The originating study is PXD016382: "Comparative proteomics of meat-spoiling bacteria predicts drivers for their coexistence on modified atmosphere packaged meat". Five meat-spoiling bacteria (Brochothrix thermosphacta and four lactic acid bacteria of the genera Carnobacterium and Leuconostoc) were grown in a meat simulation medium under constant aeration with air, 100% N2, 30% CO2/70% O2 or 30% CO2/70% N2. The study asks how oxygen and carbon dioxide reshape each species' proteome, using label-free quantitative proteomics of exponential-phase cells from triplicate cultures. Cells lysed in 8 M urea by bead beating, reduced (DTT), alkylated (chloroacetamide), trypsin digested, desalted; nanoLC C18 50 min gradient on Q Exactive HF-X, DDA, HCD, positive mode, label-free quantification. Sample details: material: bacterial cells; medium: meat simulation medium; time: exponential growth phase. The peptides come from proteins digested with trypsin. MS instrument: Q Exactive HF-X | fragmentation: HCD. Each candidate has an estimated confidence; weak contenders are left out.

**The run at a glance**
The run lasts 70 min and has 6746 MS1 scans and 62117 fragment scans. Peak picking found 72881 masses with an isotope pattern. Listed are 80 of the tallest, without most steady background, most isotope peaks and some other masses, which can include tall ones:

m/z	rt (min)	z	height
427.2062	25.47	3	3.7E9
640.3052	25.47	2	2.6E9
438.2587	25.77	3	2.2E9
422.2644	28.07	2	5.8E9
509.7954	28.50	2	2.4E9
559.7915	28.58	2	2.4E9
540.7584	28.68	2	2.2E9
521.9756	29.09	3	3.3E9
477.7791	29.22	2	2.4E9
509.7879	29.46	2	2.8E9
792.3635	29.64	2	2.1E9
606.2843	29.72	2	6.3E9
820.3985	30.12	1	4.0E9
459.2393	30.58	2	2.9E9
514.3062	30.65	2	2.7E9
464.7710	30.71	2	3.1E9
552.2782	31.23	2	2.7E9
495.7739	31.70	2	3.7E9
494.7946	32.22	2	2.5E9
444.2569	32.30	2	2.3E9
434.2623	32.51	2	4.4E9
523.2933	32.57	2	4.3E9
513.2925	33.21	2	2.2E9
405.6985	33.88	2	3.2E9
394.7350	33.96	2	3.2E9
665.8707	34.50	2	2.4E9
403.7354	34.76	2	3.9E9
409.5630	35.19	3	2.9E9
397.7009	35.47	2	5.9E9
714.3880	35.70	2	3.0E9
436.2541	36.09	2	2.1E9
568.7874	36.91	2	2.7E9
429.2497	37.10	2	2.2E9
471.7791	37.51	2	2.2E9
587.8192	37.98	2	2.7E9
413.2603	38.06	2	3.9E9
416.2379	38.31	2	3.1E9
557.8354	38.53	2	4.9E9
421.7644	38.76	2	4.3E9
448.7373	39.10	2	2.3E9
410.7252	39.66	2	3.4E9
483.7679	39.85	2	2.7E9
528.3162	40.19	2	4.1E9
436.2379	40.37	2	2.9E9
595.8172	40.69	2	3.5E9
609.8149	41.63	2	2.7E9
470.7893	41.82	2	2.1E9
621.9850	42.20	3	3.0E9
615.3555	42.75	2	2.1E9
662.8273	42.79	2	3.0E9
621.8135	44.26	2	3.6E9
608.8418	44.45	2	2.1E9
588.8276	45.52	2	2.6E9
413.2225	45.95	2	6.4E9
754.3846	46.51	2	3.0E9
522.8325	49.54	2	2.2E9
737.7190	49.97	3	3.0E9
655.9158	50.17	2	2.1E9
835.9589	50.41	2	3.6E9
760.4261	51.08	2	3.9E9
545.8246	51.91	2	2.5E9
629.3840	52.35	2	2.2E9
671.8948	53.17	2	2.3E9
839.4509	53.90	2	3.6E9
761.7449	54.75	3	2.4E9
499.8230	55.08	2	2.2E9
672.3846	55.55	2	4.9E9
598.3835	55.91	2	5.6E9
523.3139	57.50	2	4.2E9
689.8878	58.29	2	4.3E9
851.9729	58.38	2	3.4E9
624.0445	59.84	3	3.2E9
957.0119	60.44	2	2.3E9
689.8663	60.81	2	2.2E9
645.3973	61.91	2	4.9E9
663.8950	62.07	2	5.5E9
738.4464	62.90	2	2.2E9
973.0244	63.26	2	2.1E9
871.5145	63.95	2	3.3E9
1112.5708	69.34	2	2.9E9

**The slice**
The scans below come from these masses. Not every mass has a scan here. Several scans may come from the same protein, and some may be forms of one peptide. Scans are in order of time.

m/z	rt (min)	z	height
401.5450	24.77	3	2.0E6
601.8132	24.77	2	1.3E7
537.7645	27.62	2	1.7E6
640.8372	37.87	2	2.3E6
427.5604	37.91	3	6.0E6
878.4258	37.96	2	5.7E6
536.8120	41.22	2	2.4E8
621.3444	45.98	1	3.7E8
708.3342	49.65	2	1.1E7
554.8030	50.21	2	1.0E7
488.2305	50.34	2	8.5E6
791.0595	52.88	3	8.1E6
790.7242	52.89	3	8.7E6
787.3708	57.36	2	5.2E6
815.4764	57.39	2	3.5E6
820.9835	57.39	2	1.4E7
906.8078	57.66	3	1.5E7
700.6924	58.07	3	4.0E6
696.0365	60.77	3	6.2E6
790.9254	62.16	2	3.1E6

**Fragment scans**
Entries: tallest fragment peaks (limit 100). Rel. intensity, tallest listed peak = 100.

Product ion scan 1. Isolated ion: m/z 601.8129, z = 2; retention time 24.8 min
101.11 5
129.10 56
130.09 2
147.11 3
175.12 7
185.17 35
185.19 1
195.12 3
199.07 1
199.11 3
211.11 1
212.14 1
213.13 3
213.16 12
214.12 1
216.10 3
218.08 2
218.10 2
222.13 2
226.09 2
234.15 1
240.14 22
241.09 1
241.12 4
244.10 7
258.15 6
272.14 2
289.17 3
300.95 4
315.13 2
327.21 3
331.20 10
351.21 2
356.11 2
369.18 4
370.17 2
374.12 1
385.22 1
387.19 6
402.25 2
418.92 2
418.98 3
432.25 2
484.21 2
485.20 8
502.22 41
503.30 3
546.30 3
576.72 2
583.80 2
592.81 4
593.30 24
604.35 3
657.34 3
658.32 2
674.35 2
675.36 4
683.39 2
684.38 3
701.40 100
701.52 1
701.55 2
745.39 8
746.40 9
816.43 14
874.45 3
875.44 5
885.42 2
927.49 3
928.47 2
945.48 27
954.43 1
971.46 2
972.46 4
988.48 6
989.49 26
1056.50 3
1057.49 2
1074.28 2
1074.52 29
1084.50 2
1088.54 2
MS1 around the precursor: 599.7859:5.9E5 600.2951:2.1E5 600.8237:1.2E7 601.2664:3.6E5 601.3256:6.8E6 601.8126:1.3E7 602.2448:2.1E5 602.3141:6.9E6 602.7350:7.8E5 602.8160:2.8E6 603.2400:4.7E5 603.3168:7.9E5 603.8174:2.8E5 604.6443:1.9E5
Candidate: KEEDPTTINR
Conf.: 99%
Identified fragments: 175.12 y_1, 289.17 y_2, 402.25 y_3, 503.30 y_4, 604.35 y_5, 701.40 y_6, 351.21 y_6++, 816.43 y_7, 945.48 y_8, 1074.52 y_9, 258.15 b_2, 387.19 b_3, 502.22 b_4, 272.14 y_2-NH3, 385.22 y_3-NH3, 683.39 y_6-H2O, 684.38 y_6-NH3, 1056.50 y_9-H2O, 1057.49 y_9-NH3, 240.14 b_2-H2O, 241.12 b_2-NH3, 369.18 b_3-H2O, 370.17 b_3-NH3, 484.21 b_4-H2O, 485.20 b_4-NH3, 101.11 a_1, 592.81 precursor-H2O++, 593.30 precursor-NH3++, 199.11 internal PT, 356.11 internal EED-H2O, 374.12 internal EED
Another precursor seems to contribute: LVNEAQNTPSK [z=2] - 147.11 y_1, 213.16 b_2, 234.15 y_2, 327.21 b_3, 331.20 y_3, 432.25 y_4, 546.30 y_5, 674.35 y_6, 745.39 y_7, 988.48 y_9

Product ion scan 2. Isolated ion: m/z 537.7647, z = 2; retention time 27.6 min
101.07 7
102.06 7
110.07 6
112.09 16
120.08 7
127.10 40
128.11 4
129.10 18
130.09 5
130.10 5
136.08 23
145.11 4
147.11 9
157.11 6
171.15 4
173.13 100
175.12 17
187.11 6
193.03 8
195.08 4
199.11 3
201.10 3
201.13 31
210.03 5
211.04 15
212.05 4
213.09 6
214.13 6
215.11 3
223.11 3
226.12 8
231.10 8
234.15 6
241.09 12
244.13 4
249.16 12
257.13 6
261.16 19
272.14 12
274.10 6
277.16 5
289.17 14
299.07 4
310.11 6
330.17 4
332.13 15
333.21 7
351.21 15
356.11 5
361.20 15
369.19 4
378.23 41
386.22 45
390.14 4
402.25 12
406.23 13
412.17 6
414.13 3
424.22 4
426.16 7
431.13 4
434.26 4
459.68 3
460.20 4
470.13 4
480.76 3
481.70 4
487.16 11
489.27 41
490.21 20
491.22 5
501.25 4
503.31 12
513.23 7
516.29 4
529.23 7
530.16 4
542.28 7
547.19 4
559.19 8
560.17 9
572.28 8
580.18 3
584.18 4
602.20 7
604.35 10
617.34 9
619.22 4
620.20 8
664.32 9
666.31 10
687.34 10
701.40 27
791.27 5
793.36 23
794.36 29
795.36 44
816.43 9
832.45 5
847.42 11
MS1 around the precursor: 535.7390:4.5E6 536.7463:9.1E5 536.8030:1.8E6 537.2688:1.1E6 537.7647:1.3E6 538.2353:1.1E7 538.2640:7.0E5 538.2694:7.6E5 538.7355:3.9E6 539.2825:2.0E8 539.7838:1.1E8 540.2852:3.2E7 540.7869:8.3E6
Against scan 1, the neutral mass is about 128.10 Da lighter. The peaks in common include scan 1's y_1, y_2, y_3, y_5, y_6, y_6++ and y_7.
Candidate: EEDPTTINR
Conf.: 90%
Identified fragments: 175.12 y_1, 289.17 y_2, 402.25 y_3, 604.35 y_5, 701.40 y_6, 351.21 y_6++, 816.43 y_7, 157.11 y_1-H2O, 272.14 y_2-NH3, 241.09 b_2-H2O, 356.11 b_3-H2O, 102.06 a_1, 231.10 a_2, 112.09 immonium R-NH3

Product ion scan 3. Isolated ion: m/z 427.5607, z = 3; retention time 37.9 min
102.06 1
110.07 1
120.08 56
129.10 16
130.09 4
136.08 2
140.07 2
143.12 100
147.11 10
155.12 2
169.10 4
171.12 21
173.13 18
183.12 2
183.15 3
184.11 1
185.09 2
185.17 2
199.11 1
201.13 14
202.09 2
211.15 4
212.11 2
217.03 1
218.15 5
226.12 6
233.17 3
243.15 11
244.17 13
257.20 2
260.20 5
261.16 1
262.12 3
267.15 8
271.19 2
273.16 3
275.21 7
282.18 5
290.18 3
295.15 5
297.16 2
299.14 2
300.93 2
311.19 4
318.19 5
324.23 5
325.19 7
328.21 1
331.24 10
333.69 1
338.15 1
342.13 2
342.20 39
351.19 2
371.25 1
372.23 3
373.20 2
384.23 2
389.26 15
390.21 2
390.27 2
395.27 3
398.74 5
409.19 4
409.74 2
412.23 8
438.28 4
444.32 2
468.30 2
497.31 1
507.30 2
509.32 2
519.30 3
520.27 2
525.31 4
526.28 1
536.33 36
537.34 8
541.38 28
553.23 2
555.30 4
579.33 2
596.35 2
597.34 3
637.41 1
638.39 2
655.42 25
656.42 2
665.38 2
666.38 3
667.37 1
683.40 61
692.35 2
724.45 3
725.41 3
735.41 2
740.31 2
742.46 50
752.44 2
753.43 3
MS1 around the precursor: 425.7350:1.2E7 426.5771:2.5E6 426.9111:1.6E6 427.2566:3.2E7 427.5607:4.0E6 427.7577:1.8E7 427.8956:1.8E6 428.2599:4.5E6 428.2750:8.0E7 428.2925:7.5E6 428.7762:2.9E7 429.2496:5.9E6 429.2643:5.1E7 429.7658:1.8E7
Candidate: QTPEDIEAHLK
Conf.: 90%
Identified fragments: 147.11 y_1, 260.20 y_2, 468.30 y_4, 597.34 y_5, 526.28 y_9++, 351.19 y_9+++, 129.10 y_1-H2O, 130.09 y_1-NH3, 579.33 y_5-H2O, 212.11 b_2-H2O, 553.23 b_5-H2O, 102.06 immonium E, 110.07 immonium H

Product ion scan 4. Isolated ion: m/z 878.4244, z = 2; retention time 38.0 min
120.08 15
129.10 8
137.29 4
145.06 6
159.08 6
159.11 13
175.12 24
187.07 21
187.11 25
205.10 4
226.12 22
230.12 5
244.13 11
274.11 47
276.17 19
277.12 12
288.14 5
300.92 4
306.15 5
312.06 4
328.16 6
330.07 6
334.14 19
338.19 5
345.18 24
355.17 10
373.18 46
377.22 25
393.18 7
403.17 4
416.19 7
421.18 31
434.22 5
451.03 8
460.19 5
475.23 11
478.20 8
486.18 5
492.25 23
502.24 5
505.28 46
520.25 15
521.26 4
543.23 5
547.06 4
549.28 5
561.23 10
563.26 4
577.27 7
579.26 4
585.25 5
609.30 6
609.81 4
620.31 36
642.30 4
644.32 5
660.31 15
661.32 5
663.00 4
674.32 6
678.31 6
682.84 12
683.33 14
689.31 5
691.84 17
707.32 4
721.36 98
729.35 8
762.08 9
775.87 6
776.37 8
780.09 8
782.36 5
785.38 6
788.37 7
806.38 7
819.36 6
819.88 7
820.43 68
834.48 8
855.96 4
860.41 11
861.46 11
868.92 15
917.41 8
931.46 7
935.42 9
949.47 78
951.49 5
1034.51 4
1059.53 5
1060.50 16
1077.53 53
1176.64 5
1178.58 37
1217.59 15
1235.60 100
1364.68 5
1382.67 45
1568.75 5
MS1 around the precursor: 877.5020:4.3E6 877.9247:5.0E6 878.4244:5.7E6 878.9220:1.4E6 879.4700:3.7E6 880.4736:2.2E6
Candidate: VSGEFGTQEVTDQTTR with an M+1 precursor
Conf.: 99%
Identified fragments: 175.12 y_1, 276.17 y_2, 377.22 y_3, 505.28 y_4, 620.31 y_5, 721.36 y_6, 820.43 y_7, 949.47 y_8, 1077.53 y_9, 1178.58 y_10, 1235.60 y_11, 1382.67 y_12, 691.84 y_12++, 1568.75 y_14, 187.11 b_2, 244.13 b_3, 373.18 b_4, 520.25 b_5, 577.27 b_6, 678.31 b_7, 806.38 b_8, 935.42 b_9, 931.46 y_8-H2O, 1060.50 y_9-NH3, 1217.59 y_11-H2O, 609.30 y_11-H2O++, 682.84 y_12-H2O++, 775.87 y_14-H2O++, 819.88 y_15-NH3++, 226.12 b_3-H2O, 355.17 b_4-H2O, 660.31 b_7-H2O, 788.37 b_8-H2O, 917.41 b_9-H2O, 159.11 a_2, 345.18 a_4, 492.25 a_5, 549.28 a_6, 868.92 precursor-H2O++, 145.06 internal SG, 159.08 internal GT, 187.07 internal GE, 205.10 internal FG, 230.12 internal TQ, 274.11 internal SGE, 277.12 internal EF, 334.14 internal GEF, 421.18 internal SGEF, 120.08 immonium F, 683.33 y_12-H2O++ iso1, 776.37 y_14-H2O++ iso1

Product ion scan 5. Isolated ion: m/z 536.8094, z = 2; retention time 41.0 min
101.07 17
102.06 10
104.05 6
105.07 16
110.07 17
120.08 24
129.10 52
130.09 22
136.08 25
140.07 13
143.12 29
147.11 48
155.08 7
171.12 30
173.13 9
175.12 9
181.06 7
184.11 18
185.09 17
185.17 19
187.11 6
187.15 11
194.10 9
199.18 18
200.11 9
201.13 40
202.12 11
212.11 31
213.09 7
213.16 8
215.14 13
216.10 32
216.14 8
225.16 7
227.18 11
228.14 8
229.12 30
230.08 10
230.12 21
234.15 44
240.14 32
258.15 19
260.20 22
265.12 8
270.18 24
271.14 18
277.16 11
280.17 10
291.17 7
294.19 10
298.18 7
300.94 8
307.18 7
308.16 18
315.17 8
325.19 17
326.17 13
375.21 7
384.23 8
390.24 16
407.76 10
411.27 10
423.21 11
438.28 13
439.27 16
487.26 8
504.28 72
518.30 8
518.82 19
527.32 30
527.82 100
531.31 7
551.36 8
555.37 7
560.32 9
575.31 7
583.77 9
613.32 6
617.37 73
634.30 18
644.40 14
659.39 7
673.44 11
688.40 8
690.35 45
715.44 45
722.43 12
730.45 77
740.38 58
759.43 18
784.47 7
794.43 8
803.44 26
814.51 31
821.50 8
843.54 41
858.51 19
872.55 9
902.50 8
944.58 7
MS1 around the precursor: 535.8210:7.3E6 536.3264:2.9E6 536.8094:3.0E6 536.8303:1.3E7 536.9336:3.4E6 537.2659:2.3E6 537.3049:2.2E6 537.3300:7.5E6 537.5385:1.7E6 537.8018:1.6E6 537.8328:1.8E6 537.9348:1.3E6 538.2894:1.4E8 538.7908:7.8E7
Candidate: GLVIGDVQSGK
Conf.: 65%
Identified fragments: 147.11 y_1, 291.17 y_3, 518.30 y_5, 690.35 y_7, 803.44 y_8, 902.50 y_9, 171.12 b_2, 270.18 b_3, 129.10 y_1-H2O, 130.09 y_1-NH3, 187.11 y_2-NH3, 308.16 y_6-H2O++, 143.12 a_2, 101.07 immonium Q

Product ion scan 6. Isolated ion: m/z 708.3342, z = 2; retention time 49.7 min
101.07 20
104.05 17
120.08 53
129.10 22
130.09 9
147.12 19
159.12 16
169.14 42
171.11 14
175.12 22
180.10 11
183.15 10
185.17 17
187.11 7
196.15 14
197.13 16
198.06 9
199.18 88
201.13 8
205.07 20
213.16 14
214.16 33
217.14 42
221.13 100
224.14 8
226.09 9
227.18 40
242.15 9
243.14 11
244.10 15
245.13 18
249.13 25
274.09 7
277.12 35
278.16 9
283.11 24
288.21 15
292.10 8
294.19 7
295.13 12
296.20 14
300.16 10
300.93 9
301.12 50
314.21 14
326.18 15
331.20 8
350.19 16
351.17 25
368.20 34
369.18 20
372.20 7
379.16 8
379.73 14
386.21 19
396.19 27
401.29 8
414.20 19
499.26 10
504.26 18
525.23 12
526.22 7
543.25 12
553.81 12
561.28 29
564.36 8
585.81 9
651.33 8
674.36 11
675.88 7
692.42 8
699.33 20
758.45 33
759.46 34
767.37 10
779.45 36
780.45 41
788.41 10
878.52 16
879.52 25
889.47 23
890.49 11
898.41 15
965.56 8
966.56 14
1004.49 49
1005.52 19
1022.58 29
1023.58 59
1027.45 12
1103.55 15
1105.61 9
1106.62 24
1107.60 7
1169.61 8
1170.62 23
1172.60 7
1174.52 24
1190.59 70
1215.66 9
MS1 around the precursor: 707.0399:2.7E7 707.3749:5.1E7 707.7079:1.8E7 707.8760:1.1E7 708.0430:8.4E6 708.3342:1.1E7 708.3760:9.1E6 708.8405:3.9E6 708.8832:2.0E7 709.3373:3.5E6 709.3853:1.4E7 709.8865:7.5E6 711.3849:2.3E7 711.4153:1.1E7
Candidate: QIFEMNEETFK
Conf.: 90%
Identified fragments: 147.12 y_1, 294.19 y_2, 767.37 y_6, 898.41 y_7, 1027.45 y_8, 1174.52 y_9, 242.15 b_2, 129.10 y_1-H2O, 130.09 y_1-NH3, 224.14 b_2-H2O, 372.20 b_3-NH3, 101.07 a_1, 214.16 a_2, 699.33 precursor-H2O++, 104.05 immonium M, 120.08 immonium F
Another precursor seems to contribute: LLSVDTNLGPEMK [z=2] - 227.18 b_2, 278.16 y_2, 314.21 b_3, 504.26 y_4, 561.28 y_5, 674.36 y_6, 788.41 y_7, 1004.49 y_9, 1103.55 y_10, 1190.59 y_11

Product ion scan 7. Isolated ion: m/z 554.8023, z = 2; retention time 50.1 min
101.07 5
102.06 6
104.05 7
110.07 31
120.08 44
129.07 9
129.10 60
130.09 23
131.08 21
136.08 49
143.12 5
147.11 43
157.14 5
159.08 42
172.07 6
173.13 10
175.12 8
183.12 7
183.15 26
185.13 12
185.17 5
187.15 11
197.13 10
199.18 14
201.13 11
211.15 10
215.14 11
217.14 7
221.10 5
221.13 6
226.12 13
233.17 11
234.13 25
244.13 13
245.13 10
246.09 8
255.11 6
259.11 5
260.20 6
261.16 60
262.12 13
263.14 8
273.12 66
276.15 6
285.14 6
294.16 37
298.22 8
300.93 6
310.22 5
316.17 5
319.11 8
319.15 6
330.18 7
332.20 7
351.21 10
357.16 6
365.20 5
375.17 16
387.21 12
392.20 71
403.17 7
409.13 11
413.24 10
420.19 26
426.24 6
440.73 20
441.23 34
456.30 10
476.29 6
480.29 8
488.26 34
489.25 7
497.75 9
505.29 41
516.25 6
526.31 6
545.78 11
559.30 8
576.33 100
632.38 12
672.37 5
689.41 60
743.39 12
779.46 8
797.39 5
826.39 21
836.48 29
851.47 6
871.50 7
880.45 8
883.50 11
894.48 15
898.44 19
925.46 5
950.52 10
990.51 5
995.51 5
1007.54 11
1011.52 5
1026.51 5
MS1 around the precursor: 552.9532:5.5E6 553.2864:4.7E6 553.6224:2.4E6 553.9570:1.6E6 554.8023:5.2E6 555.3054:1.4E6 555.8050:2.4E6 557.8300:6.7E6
Candidate: TGNFIALMNK
Conf.: 99%
Identified fragments: 147.11 y_1, 261.16 y_2, 392.20 y_3, 505.29 y_4, 576.33 y_5, 689.41 y_6, 836.48 y_7, 950.52 y_8, 1007.54 y_9, 159.08 b_2, 273.12 b_3, 420.19 b_4, 129.10 y_1-H2O, 130.09 y_1-NH3, 244.13 y_2-NH3, 488.26 y_4-NH3, 559.30 y_5-NH3, 990.51 y_9-NH3, 255.11 b_3-H2O, 403.17 b_4-NH3, 516.25 b_5-NH3, 131.08 a_2, 245.13 a_3, 157.14 internal IA-CO, 172.07 internal GN, 185.13 internal IA, 234.13 internal NF-CO, 246.09 internal MN, 262.12 internal NF, 298.22 internal IAL, 316.17 internal ALM, 319.15 internal GNF, 332.20 internal FIA, 104.05 immonium M, 120.08 immonium F

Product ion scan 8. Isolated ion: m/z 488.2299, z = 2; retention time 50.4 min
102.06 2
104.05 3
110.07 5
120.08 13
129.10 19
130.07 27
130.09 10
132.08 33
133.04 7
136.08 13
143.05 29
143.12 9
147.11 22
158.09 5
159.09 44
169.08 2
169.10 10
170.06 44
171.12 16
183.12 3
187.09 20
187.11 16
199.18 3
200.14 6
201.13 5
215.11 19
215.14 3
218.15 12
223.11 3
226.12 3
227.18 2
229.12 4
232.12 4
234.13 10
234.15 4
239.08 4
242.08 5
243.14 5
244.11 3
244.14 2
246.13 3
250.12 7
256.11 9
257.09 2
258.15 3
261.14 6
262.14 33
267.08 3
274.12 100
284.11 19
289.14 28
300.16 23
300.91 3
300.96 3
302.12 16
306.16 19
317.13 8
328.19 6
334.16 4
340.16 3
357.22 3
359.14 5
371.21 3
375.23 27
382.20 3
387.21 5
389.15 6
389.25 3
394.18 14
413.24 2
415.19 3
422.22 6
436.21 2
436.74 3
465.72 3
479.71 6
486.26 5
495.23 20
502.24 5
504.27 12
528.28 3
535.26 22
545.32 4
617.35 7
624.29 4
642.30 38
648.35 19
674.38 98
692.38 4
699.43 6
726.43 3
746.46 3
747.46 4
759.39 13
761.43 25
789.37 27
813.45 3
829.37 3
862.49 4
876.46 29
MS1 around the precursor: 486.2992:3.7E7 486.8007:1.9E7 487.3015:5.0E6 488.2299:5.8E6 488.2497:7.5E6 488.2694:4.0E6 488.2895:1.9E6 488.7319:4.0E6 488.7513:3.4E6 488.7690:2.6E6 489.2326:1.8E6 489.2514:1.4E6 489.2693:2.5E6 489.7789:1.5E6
Candidate: WFFTC(cam)SK
Conf.: 99%
Identified fragments: 147.11 y_1, 234.15 y_2, 394.18 y_3, 495.23 y_4, 642.30 y_5, 789.37 y_6, 334.16 b_2, 129.10 y_1-H2O, 130.09 y_1-NH3, 624.29 y_5-H2O, 306.16 a_2, 479.71 precursor-NH3++, 120.08 immonium F, 133.04 immonium C(cam), 159.09 immonium W
Another precursor seems to contribute: VDLLC(cam)LDK [z=2] - 215.11 b_2, 262.14 y_2, 328.19 b_3, 375.23 y_3, 535.26 y_4, 648.35 y_5, 761.43 y_6, 876.46 y_7

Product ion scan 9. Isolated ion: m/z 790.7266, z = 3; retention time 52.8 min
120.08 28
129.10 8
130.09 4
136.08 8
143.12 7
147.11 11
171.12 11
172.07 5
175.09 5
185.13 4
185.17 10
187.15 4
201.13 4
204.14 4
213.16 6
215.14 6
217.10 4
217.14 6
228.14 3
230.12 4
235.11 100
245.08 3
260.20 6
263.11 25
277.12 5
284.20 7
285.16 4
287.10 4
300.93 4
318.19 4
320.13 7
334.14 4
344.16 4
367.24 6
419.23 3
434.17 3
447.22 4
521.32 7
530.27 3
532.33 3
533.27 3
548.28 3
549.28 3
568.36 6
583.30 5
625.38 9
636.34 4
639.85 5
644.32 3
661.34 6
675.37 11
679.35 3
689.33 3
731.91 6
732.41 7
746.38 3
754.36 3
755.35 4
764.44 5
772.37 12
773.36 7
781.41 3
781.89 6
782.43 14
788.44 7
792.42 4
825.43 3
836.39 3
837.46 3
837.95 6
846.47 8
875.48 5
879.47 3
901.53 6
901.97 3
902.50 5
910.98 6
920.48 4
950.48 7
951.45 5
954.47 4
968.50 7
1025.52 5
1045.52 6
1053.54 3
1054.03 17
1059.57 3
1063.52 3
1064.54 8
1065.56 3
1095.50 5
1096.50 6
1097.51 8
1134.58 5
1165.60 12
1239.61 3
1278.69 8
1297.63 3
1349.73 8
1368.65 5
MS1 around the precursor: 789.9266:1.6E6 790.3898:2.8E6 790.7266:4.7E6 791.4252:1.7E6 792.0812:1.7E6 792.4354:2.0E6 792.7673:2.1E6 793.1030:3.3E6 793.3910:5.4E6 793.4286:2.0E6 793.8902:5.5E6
Candidate: DFGNDEQTLALTNADKDFNLK with an M+1 precursor
Conf.: 99%
Identified fragments: 147.11 y_1, 260.20 y_2, 521.32 y_4, 636.34 y_5, 764.44 y_6, 879.47 y_7, 1064.54 y_9, 1165.60 y_10, 583.30 y_10++, 1278.69 y_11, 639.85 y_11++, 1349.73 y_12, 675.37 y_12++, 731.91 y_13++, 782.43 y_14++, 846.47 y_15++, 910.98 y_16++, 968.50 y_17++, 1025.52 y_18++, 1054.03 y_19++, 263.11 b_2, 320.13 b_3, 434.17 b_4, 129.10 y_1-H2O, 130.09 y_1-NH3, 837.46 y_15-H2O++, 837.95 y_15-NH3++, 901.97 y_16-H2O++, 1045.52 y_19-NH3++, 235.11 a_2, 172.07 internal GN, 185.13 internal LA, 187.15 internal TL-CO, 215.14 internal TL, 228.14 internal NL, 230.12 internal QT, 287.10 internal GND, 120.08 immonium F, 732.41 y_13++ iso1

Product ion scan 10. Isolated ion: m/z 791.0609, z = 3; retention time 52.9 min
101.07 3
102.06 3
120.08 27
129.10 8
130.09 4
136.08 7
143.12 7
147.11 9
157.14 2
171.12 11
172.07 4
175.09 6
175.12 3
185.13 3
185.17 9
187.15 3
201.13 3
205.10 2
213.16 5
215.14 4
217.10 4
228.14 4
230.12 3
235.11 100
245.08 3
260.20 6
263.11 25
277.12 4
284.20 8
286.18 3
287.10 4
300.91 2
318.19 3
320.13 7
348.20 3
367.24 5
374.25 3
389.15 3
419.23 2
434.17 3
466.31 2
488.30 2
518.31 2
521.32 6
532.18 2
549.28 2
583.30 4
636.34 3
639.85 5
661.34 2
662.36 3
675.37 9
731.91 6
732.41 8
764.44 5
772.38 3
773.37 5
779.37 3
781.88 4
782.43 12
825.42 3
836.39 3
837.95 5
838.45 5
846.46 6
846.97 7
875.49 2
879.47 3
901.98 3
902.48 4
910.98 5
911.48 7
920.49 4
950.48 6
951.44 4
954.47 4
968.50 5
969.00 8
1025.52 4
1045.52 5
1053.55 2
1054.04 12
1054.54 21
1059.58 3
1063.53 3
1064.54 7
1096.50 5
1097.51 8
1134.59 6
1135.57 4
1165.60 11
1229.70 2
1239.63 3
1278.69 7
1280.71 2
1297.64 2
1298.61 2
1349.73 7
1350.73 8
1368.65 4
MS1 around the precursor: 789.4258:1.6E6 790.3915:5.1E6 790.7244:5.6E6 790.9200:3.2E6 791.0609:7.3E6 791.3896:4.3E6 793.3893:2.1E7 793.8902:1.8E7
Candidate: DFGNDEQTLALTNADKDFNLK with an M+2 precursor
Conf.: 99%
Identified fragments: 147.11 y_1, 260.20 y_2, 374.25 y_3, 521.32 y_4, 636.34 y_5, 764.44 y_6, 879.47 y_7, 1165.60 y_10, 583.30 y_10++, 1278.69 y_11, 639.85 y_11++, 1349.73 y_12, 675.37 y_12++, 731.91 y_13++, 782.43 y_14++, 846.46 y_15++, 910.98 y_16++, 968.50 y_17++, 1025.52 y_18++, 1054.04 y_19++, 263.11 b_2, 320.13 b_3, 434.17 b_4, 129.10 y_1-H2O, 130.09 y_1-NH3, 837.95 y_15-NH3++, 901.98 y_16-H2O++, 1045.52 y_19-NH3++, 532.18 b_5-NH3, 235.11 a_2, 157.14 internal LA-CO, 172.07 internal GN, 185.13 internal LA, 187.15 internal TL-CO, 205.10 internal FG, 215.14 internal TL, 228.14 internal NL, 230.12 internal QT, 245.08 internal DE, 286.18 internal TLA, 287.10 internal GND, 101.07 immonium Q, 102.06 immonium E, 120.08 immonium F, 732.41 y_13++ iso1, 838.45 y_15-NH3++ iso1, 846.97 y_15++ iso1, 902.48 y_16-H2O++ iso1, 911.48 y_16++ iso1, 969.00 y_17++ iso1, 1054.54 y_19++ iso1, 1350.73 y_12 iso1

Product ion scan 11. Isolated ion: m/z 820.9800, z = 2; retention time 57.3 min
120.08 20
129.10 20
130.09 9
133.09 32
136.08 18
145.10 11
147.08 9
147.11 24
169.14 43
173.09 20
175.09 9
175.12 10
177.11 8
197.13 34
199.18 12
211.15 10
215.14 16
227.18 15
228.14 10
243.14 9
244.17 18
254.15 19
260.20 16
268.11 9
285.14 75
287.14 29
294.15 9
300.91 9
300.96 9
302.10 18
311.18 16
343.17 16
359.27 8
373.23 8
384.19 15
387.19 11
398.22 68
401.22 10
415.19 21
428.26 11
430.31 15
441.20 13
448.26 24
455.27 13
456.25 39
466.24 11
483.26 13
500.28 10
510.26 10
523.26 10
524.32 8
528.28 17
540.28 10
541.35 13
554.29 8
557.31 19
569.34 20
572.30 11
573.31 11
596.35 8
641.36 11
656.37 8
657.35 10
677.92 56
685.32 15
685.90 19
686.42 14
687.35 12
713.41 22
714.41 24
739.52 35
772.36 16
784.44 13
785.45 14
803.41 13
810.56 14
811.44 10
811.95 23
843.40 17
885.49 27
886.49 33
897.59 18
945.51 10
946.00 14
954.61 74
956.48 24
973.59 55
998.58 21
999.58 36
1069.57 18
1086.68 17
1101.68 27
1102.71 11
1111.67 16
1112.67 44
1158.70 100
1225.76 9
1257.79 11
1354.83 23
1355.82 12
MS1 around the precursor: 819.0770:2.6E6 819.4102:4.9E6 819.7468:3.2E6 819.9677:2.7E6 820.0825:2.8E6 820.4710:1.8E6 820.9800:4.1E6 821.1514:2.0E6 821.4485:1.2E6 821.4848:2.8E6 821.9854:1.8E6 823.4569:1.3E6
Candidate: TANPVGFGSAPIVAVIK
Conf.: 99%
Identified fragments: 147.11 y_1, 260.20 y_2, 359.27 y_3, 430.31 y_4, 739.52 y_7, 810.56 y_8, 897.59 y_9, 954.61 y_10, 1101.68 y_11, 1158.70 y_12, 1354.83 y_14, 677.92 y_14++, 173.09 b_2, 287.14 b_3, 384.19 b_4, 483.26 b_5, 540.28 b_6, 687.35 b_7, 129.10 y_1-H2O, 130.09 y_1-NH3, 466.24 b_5-NH3, 523.26 b_6-NH3, 145.10 a_2, 455.27 a_5, 254.15 internal PVG, 311.18 internal NPV, 401.22 internal PVGF, 120.08 immonium F
Another precursor seems to contribute: ELDTLILASPYDYK [z=2] - 243.14 b_2, 572.30 b_5, 772.36 y_6, 843.40 y_7, 1069.57 y_9

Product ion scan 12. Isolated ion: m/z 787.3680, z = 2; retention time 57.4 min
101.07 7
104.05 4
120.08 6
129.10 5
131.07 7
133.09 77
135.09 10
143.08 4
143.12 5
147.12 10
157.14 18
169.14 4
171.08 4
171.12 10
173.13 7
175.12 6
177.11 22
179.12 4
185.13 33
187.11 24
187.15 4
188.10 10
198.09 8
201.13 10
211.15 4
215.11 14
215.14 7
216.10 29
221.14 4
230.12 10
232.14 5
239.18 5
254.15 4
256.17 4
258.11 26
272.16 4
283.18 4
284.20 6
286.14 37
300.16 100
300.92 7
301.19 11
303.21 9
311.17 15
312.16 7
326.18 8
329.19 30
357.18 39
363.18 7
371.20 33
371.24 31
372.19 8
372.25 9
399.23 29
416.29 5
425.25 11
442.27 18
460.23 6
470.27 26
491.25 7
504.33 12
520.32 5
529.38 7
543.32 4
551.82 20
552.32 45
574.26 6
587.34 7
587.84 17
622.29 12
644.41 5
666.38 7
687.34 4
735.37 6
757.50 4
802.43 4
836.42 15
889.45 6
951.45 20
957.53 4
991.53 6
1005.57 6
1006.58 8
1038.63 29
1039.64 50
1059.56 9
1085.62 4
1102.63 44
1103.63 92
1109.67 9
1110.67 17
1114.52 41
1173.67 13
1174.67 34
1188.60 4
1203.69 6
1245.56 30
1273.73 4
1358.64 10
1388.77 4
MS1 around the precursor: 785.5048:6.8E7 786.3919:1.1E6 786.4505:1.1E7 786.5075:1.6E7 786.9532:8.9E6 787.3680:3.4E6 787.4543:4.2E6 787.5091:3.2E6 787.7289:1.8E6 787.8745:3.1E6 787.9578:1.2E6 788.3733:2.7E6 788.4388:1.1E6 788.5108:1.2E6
Candidate: NTLMYDTLMQMGR
Conf.: 90%
Identified fragments: 175.12 y_1, 232.14 y_2, 363.18 y_3, 491.25 y_4, 622.29 y_5, 735.37 y_6, 836.42 y_7, 951.45 y_8, 1114.52 y_9, 1245.56 y_10, 1358.64 y_11, 216.10 b_2, 329.19 b_3, 460.23 b_4, 198.09 b_2-H2O, 311.17 b_3-H2O, 312.16 b_3-NH3, 188.10 a_2, 301.19 a_3, 101.07 immonium Q, 104.05 immonium M
Another precursor seems to contribute: LADVAPTM(ox)LDLLGVK [z=2] - 147.12 y_1, 185.13 b_2, 300.16 b_3, 303.21 y_3, 399.23 b_4, 416.29 y_4, 470.27 b_5, 529.38 y_5, 644.41 y_6, 1005.57 y_9, 1102.63 y_10, 1173.67 y_11

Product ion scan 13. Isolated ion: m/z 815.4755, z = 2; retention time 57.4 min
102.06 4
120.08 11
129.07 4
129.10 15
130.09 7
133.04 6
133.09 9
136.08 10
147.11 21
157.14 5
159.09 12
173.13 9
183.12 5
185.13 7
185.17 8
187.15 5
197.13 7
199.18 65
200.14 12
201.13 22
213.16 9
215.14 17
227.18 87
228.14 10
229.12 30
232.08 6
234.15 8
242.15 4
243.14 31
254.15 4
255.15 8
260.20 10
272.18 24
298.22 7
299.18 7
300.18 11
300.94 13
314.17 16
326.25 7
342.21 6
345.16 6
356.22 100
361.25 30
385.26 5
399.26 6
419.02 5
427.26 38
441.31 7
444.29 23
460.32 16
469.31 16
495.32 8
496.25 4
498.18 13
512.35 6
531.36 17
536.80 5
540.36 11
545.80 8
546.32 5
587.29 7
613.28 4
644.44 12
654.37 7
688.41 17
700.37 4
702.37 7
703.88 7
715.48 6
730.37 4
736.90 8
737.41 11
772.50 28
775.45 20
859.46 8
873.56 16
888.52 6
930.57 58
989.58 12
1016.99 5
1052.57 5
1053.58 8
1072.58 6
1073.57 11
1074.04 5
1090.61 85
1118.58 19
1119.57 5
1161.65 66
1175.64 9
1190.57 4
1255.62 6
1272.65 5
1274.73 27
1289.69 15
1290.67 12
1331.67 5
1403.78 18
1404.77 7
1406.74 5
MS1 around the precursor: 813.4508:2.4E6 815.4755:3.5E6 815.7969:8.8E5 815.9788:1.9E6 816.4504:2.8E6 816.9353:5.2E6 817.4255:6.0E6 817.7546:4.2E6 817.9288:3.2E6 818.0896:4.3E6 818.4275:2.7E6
Candidate: ILELAC(cam)GTGALAVTLK
Conf.: 95%
Identified fragments: 147.11 y_1, 260.20 y_2, 361.25 y_3, 460.32 y_4, 531.36 y_5, 644.44 y_6, 715.48 y_7, 772.50 y_8, 930.57 y_10, 1090.61 y_11, 545.80 y_11++, 1161.65 y_12, 1274.73 y_13, 1403.78 y_14, 227.18 b_2, 356.22 b_3, 469.31 b_4, 700.37 b_6, 129.10 y_1-H2O, 130.09 y_1-NH3, 536.80 y_11-H2O++, 199.18 a_2, 441.31 a_4, 129.07 internal GA, 157.14 internal LA-CO, 173.13 internal VT-CO, 183.12 internal VT-H2O, 185.13 internal LA, 187.15 internal TL-CO, 197.13 internal TL-H2O, 201.13 internal VT, 215.14 internal TL, 232.08 internal AC(cam), 242.15 internal GAL, 243.14 internal LE, 314.17 internal ELA, 345.16 internal LAC(cam), 427.26 internal LELA, 102.06 immonium E, 133.04 immonium C(cam)

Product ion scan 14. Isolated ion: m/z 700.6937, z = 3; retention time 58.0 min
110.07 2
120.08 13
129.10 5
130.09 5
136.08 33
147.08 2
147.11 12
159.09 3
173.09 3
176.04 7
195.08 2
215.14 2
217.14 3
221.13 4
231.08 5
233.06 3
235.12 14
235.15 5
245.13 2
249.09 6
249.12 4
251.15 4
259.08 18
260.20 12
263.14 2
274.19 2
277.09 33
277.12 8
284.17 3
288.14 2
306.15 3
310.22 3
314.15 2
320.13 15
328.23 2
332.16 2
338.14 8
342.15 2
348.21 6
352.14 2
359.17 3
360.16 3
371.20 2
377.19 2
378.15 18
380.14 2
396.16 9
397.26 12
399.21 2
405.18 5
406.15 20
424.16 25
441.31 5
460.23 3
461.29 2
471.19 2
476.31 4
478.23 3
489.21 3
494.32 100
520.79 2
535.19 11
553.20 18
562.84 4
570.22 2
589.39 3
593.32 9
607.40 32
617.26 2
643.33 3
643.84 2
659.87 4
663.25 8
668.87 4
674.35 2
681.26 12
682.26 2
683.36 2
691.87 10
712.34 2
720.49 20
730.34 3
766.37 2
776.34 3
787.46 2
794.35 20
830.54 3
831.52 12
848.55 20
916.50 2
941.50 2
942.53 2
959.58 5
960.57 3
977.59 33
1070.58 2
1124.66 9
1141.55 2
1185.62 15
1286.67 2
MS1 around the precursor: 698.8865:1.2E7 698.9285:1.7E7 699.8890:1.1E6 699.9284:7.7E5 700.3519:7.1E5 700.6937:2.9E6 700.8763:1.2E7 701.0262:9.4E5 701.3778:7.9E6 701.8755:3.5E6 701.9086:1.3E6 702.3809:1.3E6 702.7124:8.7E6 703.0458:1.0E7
Candidate: SSYVGFTATPFANIMIDHK with an M+1 precursor
Conf.: 90%
Identified fragments: 147.11 y_1, 284.17 y_2, 399.21 y_3, 643.33 y_5, 941.50 y_8, 1185.62 y_10, 593.32 y_10++, 1286.67 y_11, 643.84 y_11++, 338.14 b_3, 129.10 y_1-H2O, 130.09 y_1-NH3, 320.13 b_3-H2O, 147.08 a_2, 110.07 immonium H, 120.08 immonium F, 136.08 immonium Y

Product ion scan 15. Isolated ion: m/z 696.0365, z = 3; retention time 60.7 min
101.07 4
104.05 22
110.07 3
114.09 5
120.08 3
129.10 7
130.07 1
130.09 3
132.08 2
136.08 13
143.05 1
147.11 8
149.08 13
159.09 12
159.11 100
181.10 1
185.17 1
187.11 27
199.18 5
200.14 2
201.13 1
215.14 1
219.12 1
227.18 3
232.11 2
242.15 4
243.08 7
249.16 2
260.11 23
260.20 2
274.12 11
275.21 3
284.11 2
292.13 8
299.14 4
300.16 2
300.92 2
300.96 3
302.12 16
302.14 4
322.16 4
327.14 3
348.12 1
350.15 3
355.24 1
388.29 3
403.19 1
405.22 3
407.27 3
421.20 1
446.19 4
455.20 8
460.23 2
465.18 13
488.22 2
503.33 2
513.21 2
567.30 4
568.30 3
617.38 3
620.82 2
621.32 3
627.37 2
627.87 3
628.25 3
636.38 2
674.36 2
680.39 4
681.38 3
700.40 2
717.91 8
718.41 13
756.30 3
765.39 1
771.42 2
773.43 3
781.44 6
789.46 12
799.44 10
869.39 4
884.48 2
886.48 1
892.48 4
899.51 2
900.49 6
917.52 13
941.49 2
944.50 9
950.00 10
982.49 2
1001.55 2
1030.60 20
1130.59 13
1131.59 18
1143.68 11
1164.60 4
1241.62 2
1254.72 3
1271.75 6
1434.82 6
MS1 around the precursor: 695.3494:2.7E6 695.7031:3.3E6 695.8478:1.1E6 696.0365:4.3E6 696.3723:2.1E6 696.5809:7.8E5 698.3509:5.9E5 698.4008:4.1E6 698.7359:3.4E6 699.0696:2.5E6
Candidate: SVDWYYQILQATNDLKK with an M+1 precursor
Conf.: 99%
Identified fragments: 147.11 y_1, 275.21 y_2, 388.29 y_3, 503.33 y_4, 718.41 y_6, 789.46 y_7, 917.52 y_8, 1030.60 y_9, 1143.68 y_10, 1271.75 y_11, 636.38 y_11++, 1434.82 y_12, 717.91 y_12++, 799.44 y_13++, 892.48 y_14++, 950.00 y_15++, 187.11 b_2, 488.22 b_4, 129.10 y_1-H2O, 130.09 y_1-NH3, 899.51 y_8-H2O, 900.49 y_8-NH3, 1254.72 y_11-NH3, 627.37 y_11-H2O++, 627.87 y_11-NH3++, 159.11 a_2, 460.23 a_4, 199.18 internal IL-CO, 227.18 internal IL, 242.15 internal QI, 274.12 internal DW-CO, 292.13 internal YQ, 299.14 internal YY-CO, 302.12 internal DW, 322.16 internal WY-CO, 327.14 internal YY, 350.15 internal WY, 355.24 internal QIL, 405.22 internal YQI, 455.20 internal YYQ, 465.18 internal DWY, 628.25 internal DWYY, 101.07 immonium Q, 136.08 immonium Y, 159.09 immonium W

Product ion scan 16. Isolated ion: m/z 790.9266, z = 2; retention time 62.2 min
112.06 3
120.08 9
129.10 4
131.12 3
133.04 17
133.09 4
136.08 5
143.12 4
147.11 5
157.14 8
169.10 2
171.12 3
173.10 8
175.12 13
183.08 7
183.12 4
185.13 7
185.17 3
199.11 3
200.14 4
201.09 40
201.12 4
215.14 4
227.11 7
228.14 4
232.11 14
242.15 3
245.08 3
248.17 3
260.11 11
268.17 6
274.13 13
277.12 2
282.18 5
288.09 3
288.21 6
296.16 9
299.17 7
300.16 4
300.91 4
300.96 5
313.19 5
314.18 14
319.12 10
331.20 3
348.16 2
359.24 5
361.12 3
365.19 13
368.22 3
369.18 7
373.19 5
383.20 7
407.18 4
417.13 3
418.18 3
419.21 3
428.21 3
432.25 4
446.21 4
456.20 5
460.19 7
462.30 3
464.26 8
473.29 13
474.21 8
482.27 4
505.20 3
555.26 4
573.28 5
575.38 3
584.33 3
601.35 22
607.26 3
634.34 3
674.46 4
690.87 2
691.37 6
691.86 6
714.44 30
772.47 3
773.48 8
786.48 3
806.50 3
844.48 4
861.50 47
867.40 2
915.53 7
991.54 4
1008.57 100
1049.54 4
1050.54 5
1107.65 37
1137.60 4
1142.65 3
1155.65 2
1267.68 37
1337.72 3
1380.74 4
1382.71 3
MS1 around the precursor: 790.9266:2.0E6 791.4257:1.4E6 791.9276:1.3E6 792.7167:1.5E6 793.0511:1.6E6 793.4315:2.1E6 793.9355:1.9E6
Candidate: EAIC(cam)VFFLQNAIR
Conf.: 99%
Identified fragments: 175.12 y_1, 288.21 y_2, 359.24 y_3, 473.29 y_4, 601.35 y_5, 714.44 y_6, 861.50 y_7, 1008.57 y_8, 1107.65 y_9, 1267.68 y_10, 634.34 y_10++, 201.09 b_2, 314.18 b_3, 474.21 b_4, 573.28 b_5, 584.33 y_5-NH3, 844.48 y_7-NH3, 991.54 y_8-NH3, 183.08 b_2-H2O, 296.16 b_3-H2O, 456.20 b_4-H2O, 555.26 b_5-H2O, 173.10 a_2, 446.21 a_4, 157.14 internal AI-CO, 185.13 internal AI, 232.11 internal C(cam)V-CO, 242.15 internal LQ, 260.11 internal C(cam)V, 274.13 internal IC(cam), 299.17 internal NAI, 373.19 internal IC(cam)V, 407.18 internal C(cam)VF, 120.08 immonium F, 133.04 immonium C(cam)

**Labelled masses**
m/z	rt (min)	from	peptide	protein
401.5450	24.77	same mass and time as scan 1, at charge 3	KEEDPTTINR	Z1 domain-containing protein (A0AAW8RBB1)
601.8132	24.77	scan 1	KEEDPTTINR	Z1 domain-containing protein (A0AAW8RBB1)
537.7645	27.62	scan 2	EEDPTTINR	Z1 domain-containing protein (A0AAW8RBB1)
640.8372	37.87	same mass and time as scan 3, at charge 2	QTPEDIEAHLK	Z1 domain-containing protein (A0AAW8RBB1)
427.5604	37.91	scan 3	QTPEDIEAHLK	Z1 domain-containing protein (A0AAW8RBB1)
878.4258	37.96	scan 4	VSGEFGTQEVTDQTTR with an M+1 precursor	Class I SAM-dependent methyltransferase (A0AAW8RCW8)
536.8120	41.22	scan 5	GLVIGDVQSGK (uncertain)	Z1 domain-containing protein (A0AAW8RBB1), if the peptide is right
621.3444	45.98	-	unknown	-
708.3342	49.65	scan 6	QIFEMNEETFK	Z1 domain-containing protein (A0AAW8RBB1)
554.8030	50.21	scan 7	TGNFIALMNK	Z1 domain-containing protein (A0AAW8RBB1)
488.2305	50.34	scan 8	WFFTC(cam)SK	Class I SAM-dependent methyltransferase (A0AAW8RCW8)
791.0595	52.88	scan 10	DFGNDEQTLALTNADKDFNLK with an M+2 precursor	Z1 domain-containing protein (A0AAW8RBB1)
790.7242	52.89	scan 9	DFGNDEQTLALTNADKDFNLK with an M+1 precursor	Z1 domain-containing protein (A0AAW8RBB1)
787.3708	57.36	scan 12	NTLMYDTLMQMGR	Z1 domain-containing protein (A0AAW8RBB1)
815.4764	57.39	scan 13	ILELAC(cam)GTGALAVTLK	Class I SAM-dependent methyltransferase (A0AAW8RCW8)
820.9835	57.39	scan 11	TANPVGFGSAPIVAVIK	Z1 domain-containing protein (A0AAW8RBB1)
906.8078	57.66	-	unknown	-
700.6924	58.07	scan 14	SSYVGFTATPFANIMIDHK with an M+1 precursor	Z1 domain-containing protein (A0AAW8RBB1)
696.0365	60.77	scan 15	SVDWYYQILQATNDLKK with an M+1 precursor	Z1 domain-containing protein (A0AAW8RBB1)
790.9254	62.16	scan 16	EAIC(cam)VFFLQNAIR	Z1 domain-containing protein (A0AAW8RBB1)

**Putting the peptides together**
- Scans 1, 2, 3, 6, 7, 9, 10, 11, 12, 14, 15 and 16: 11 peptides of Z1 domain-containing protein (MX635_10170, A0AAW8RBB1). These scans cover residues 24-34, 38-48, 144-153, 203-240, 287-296, 308-326, 399-411, 544-556 and 576-592 of its 876 residues. Scan 5 may belong here too.
- Scans 4, 8 and 13: 3 peptides of Class I SAM-dependent methyltransferase (MX635_06515, A0AAW8RCW8). These scans cover residues 37-52 and 222-244 of its 245 residues.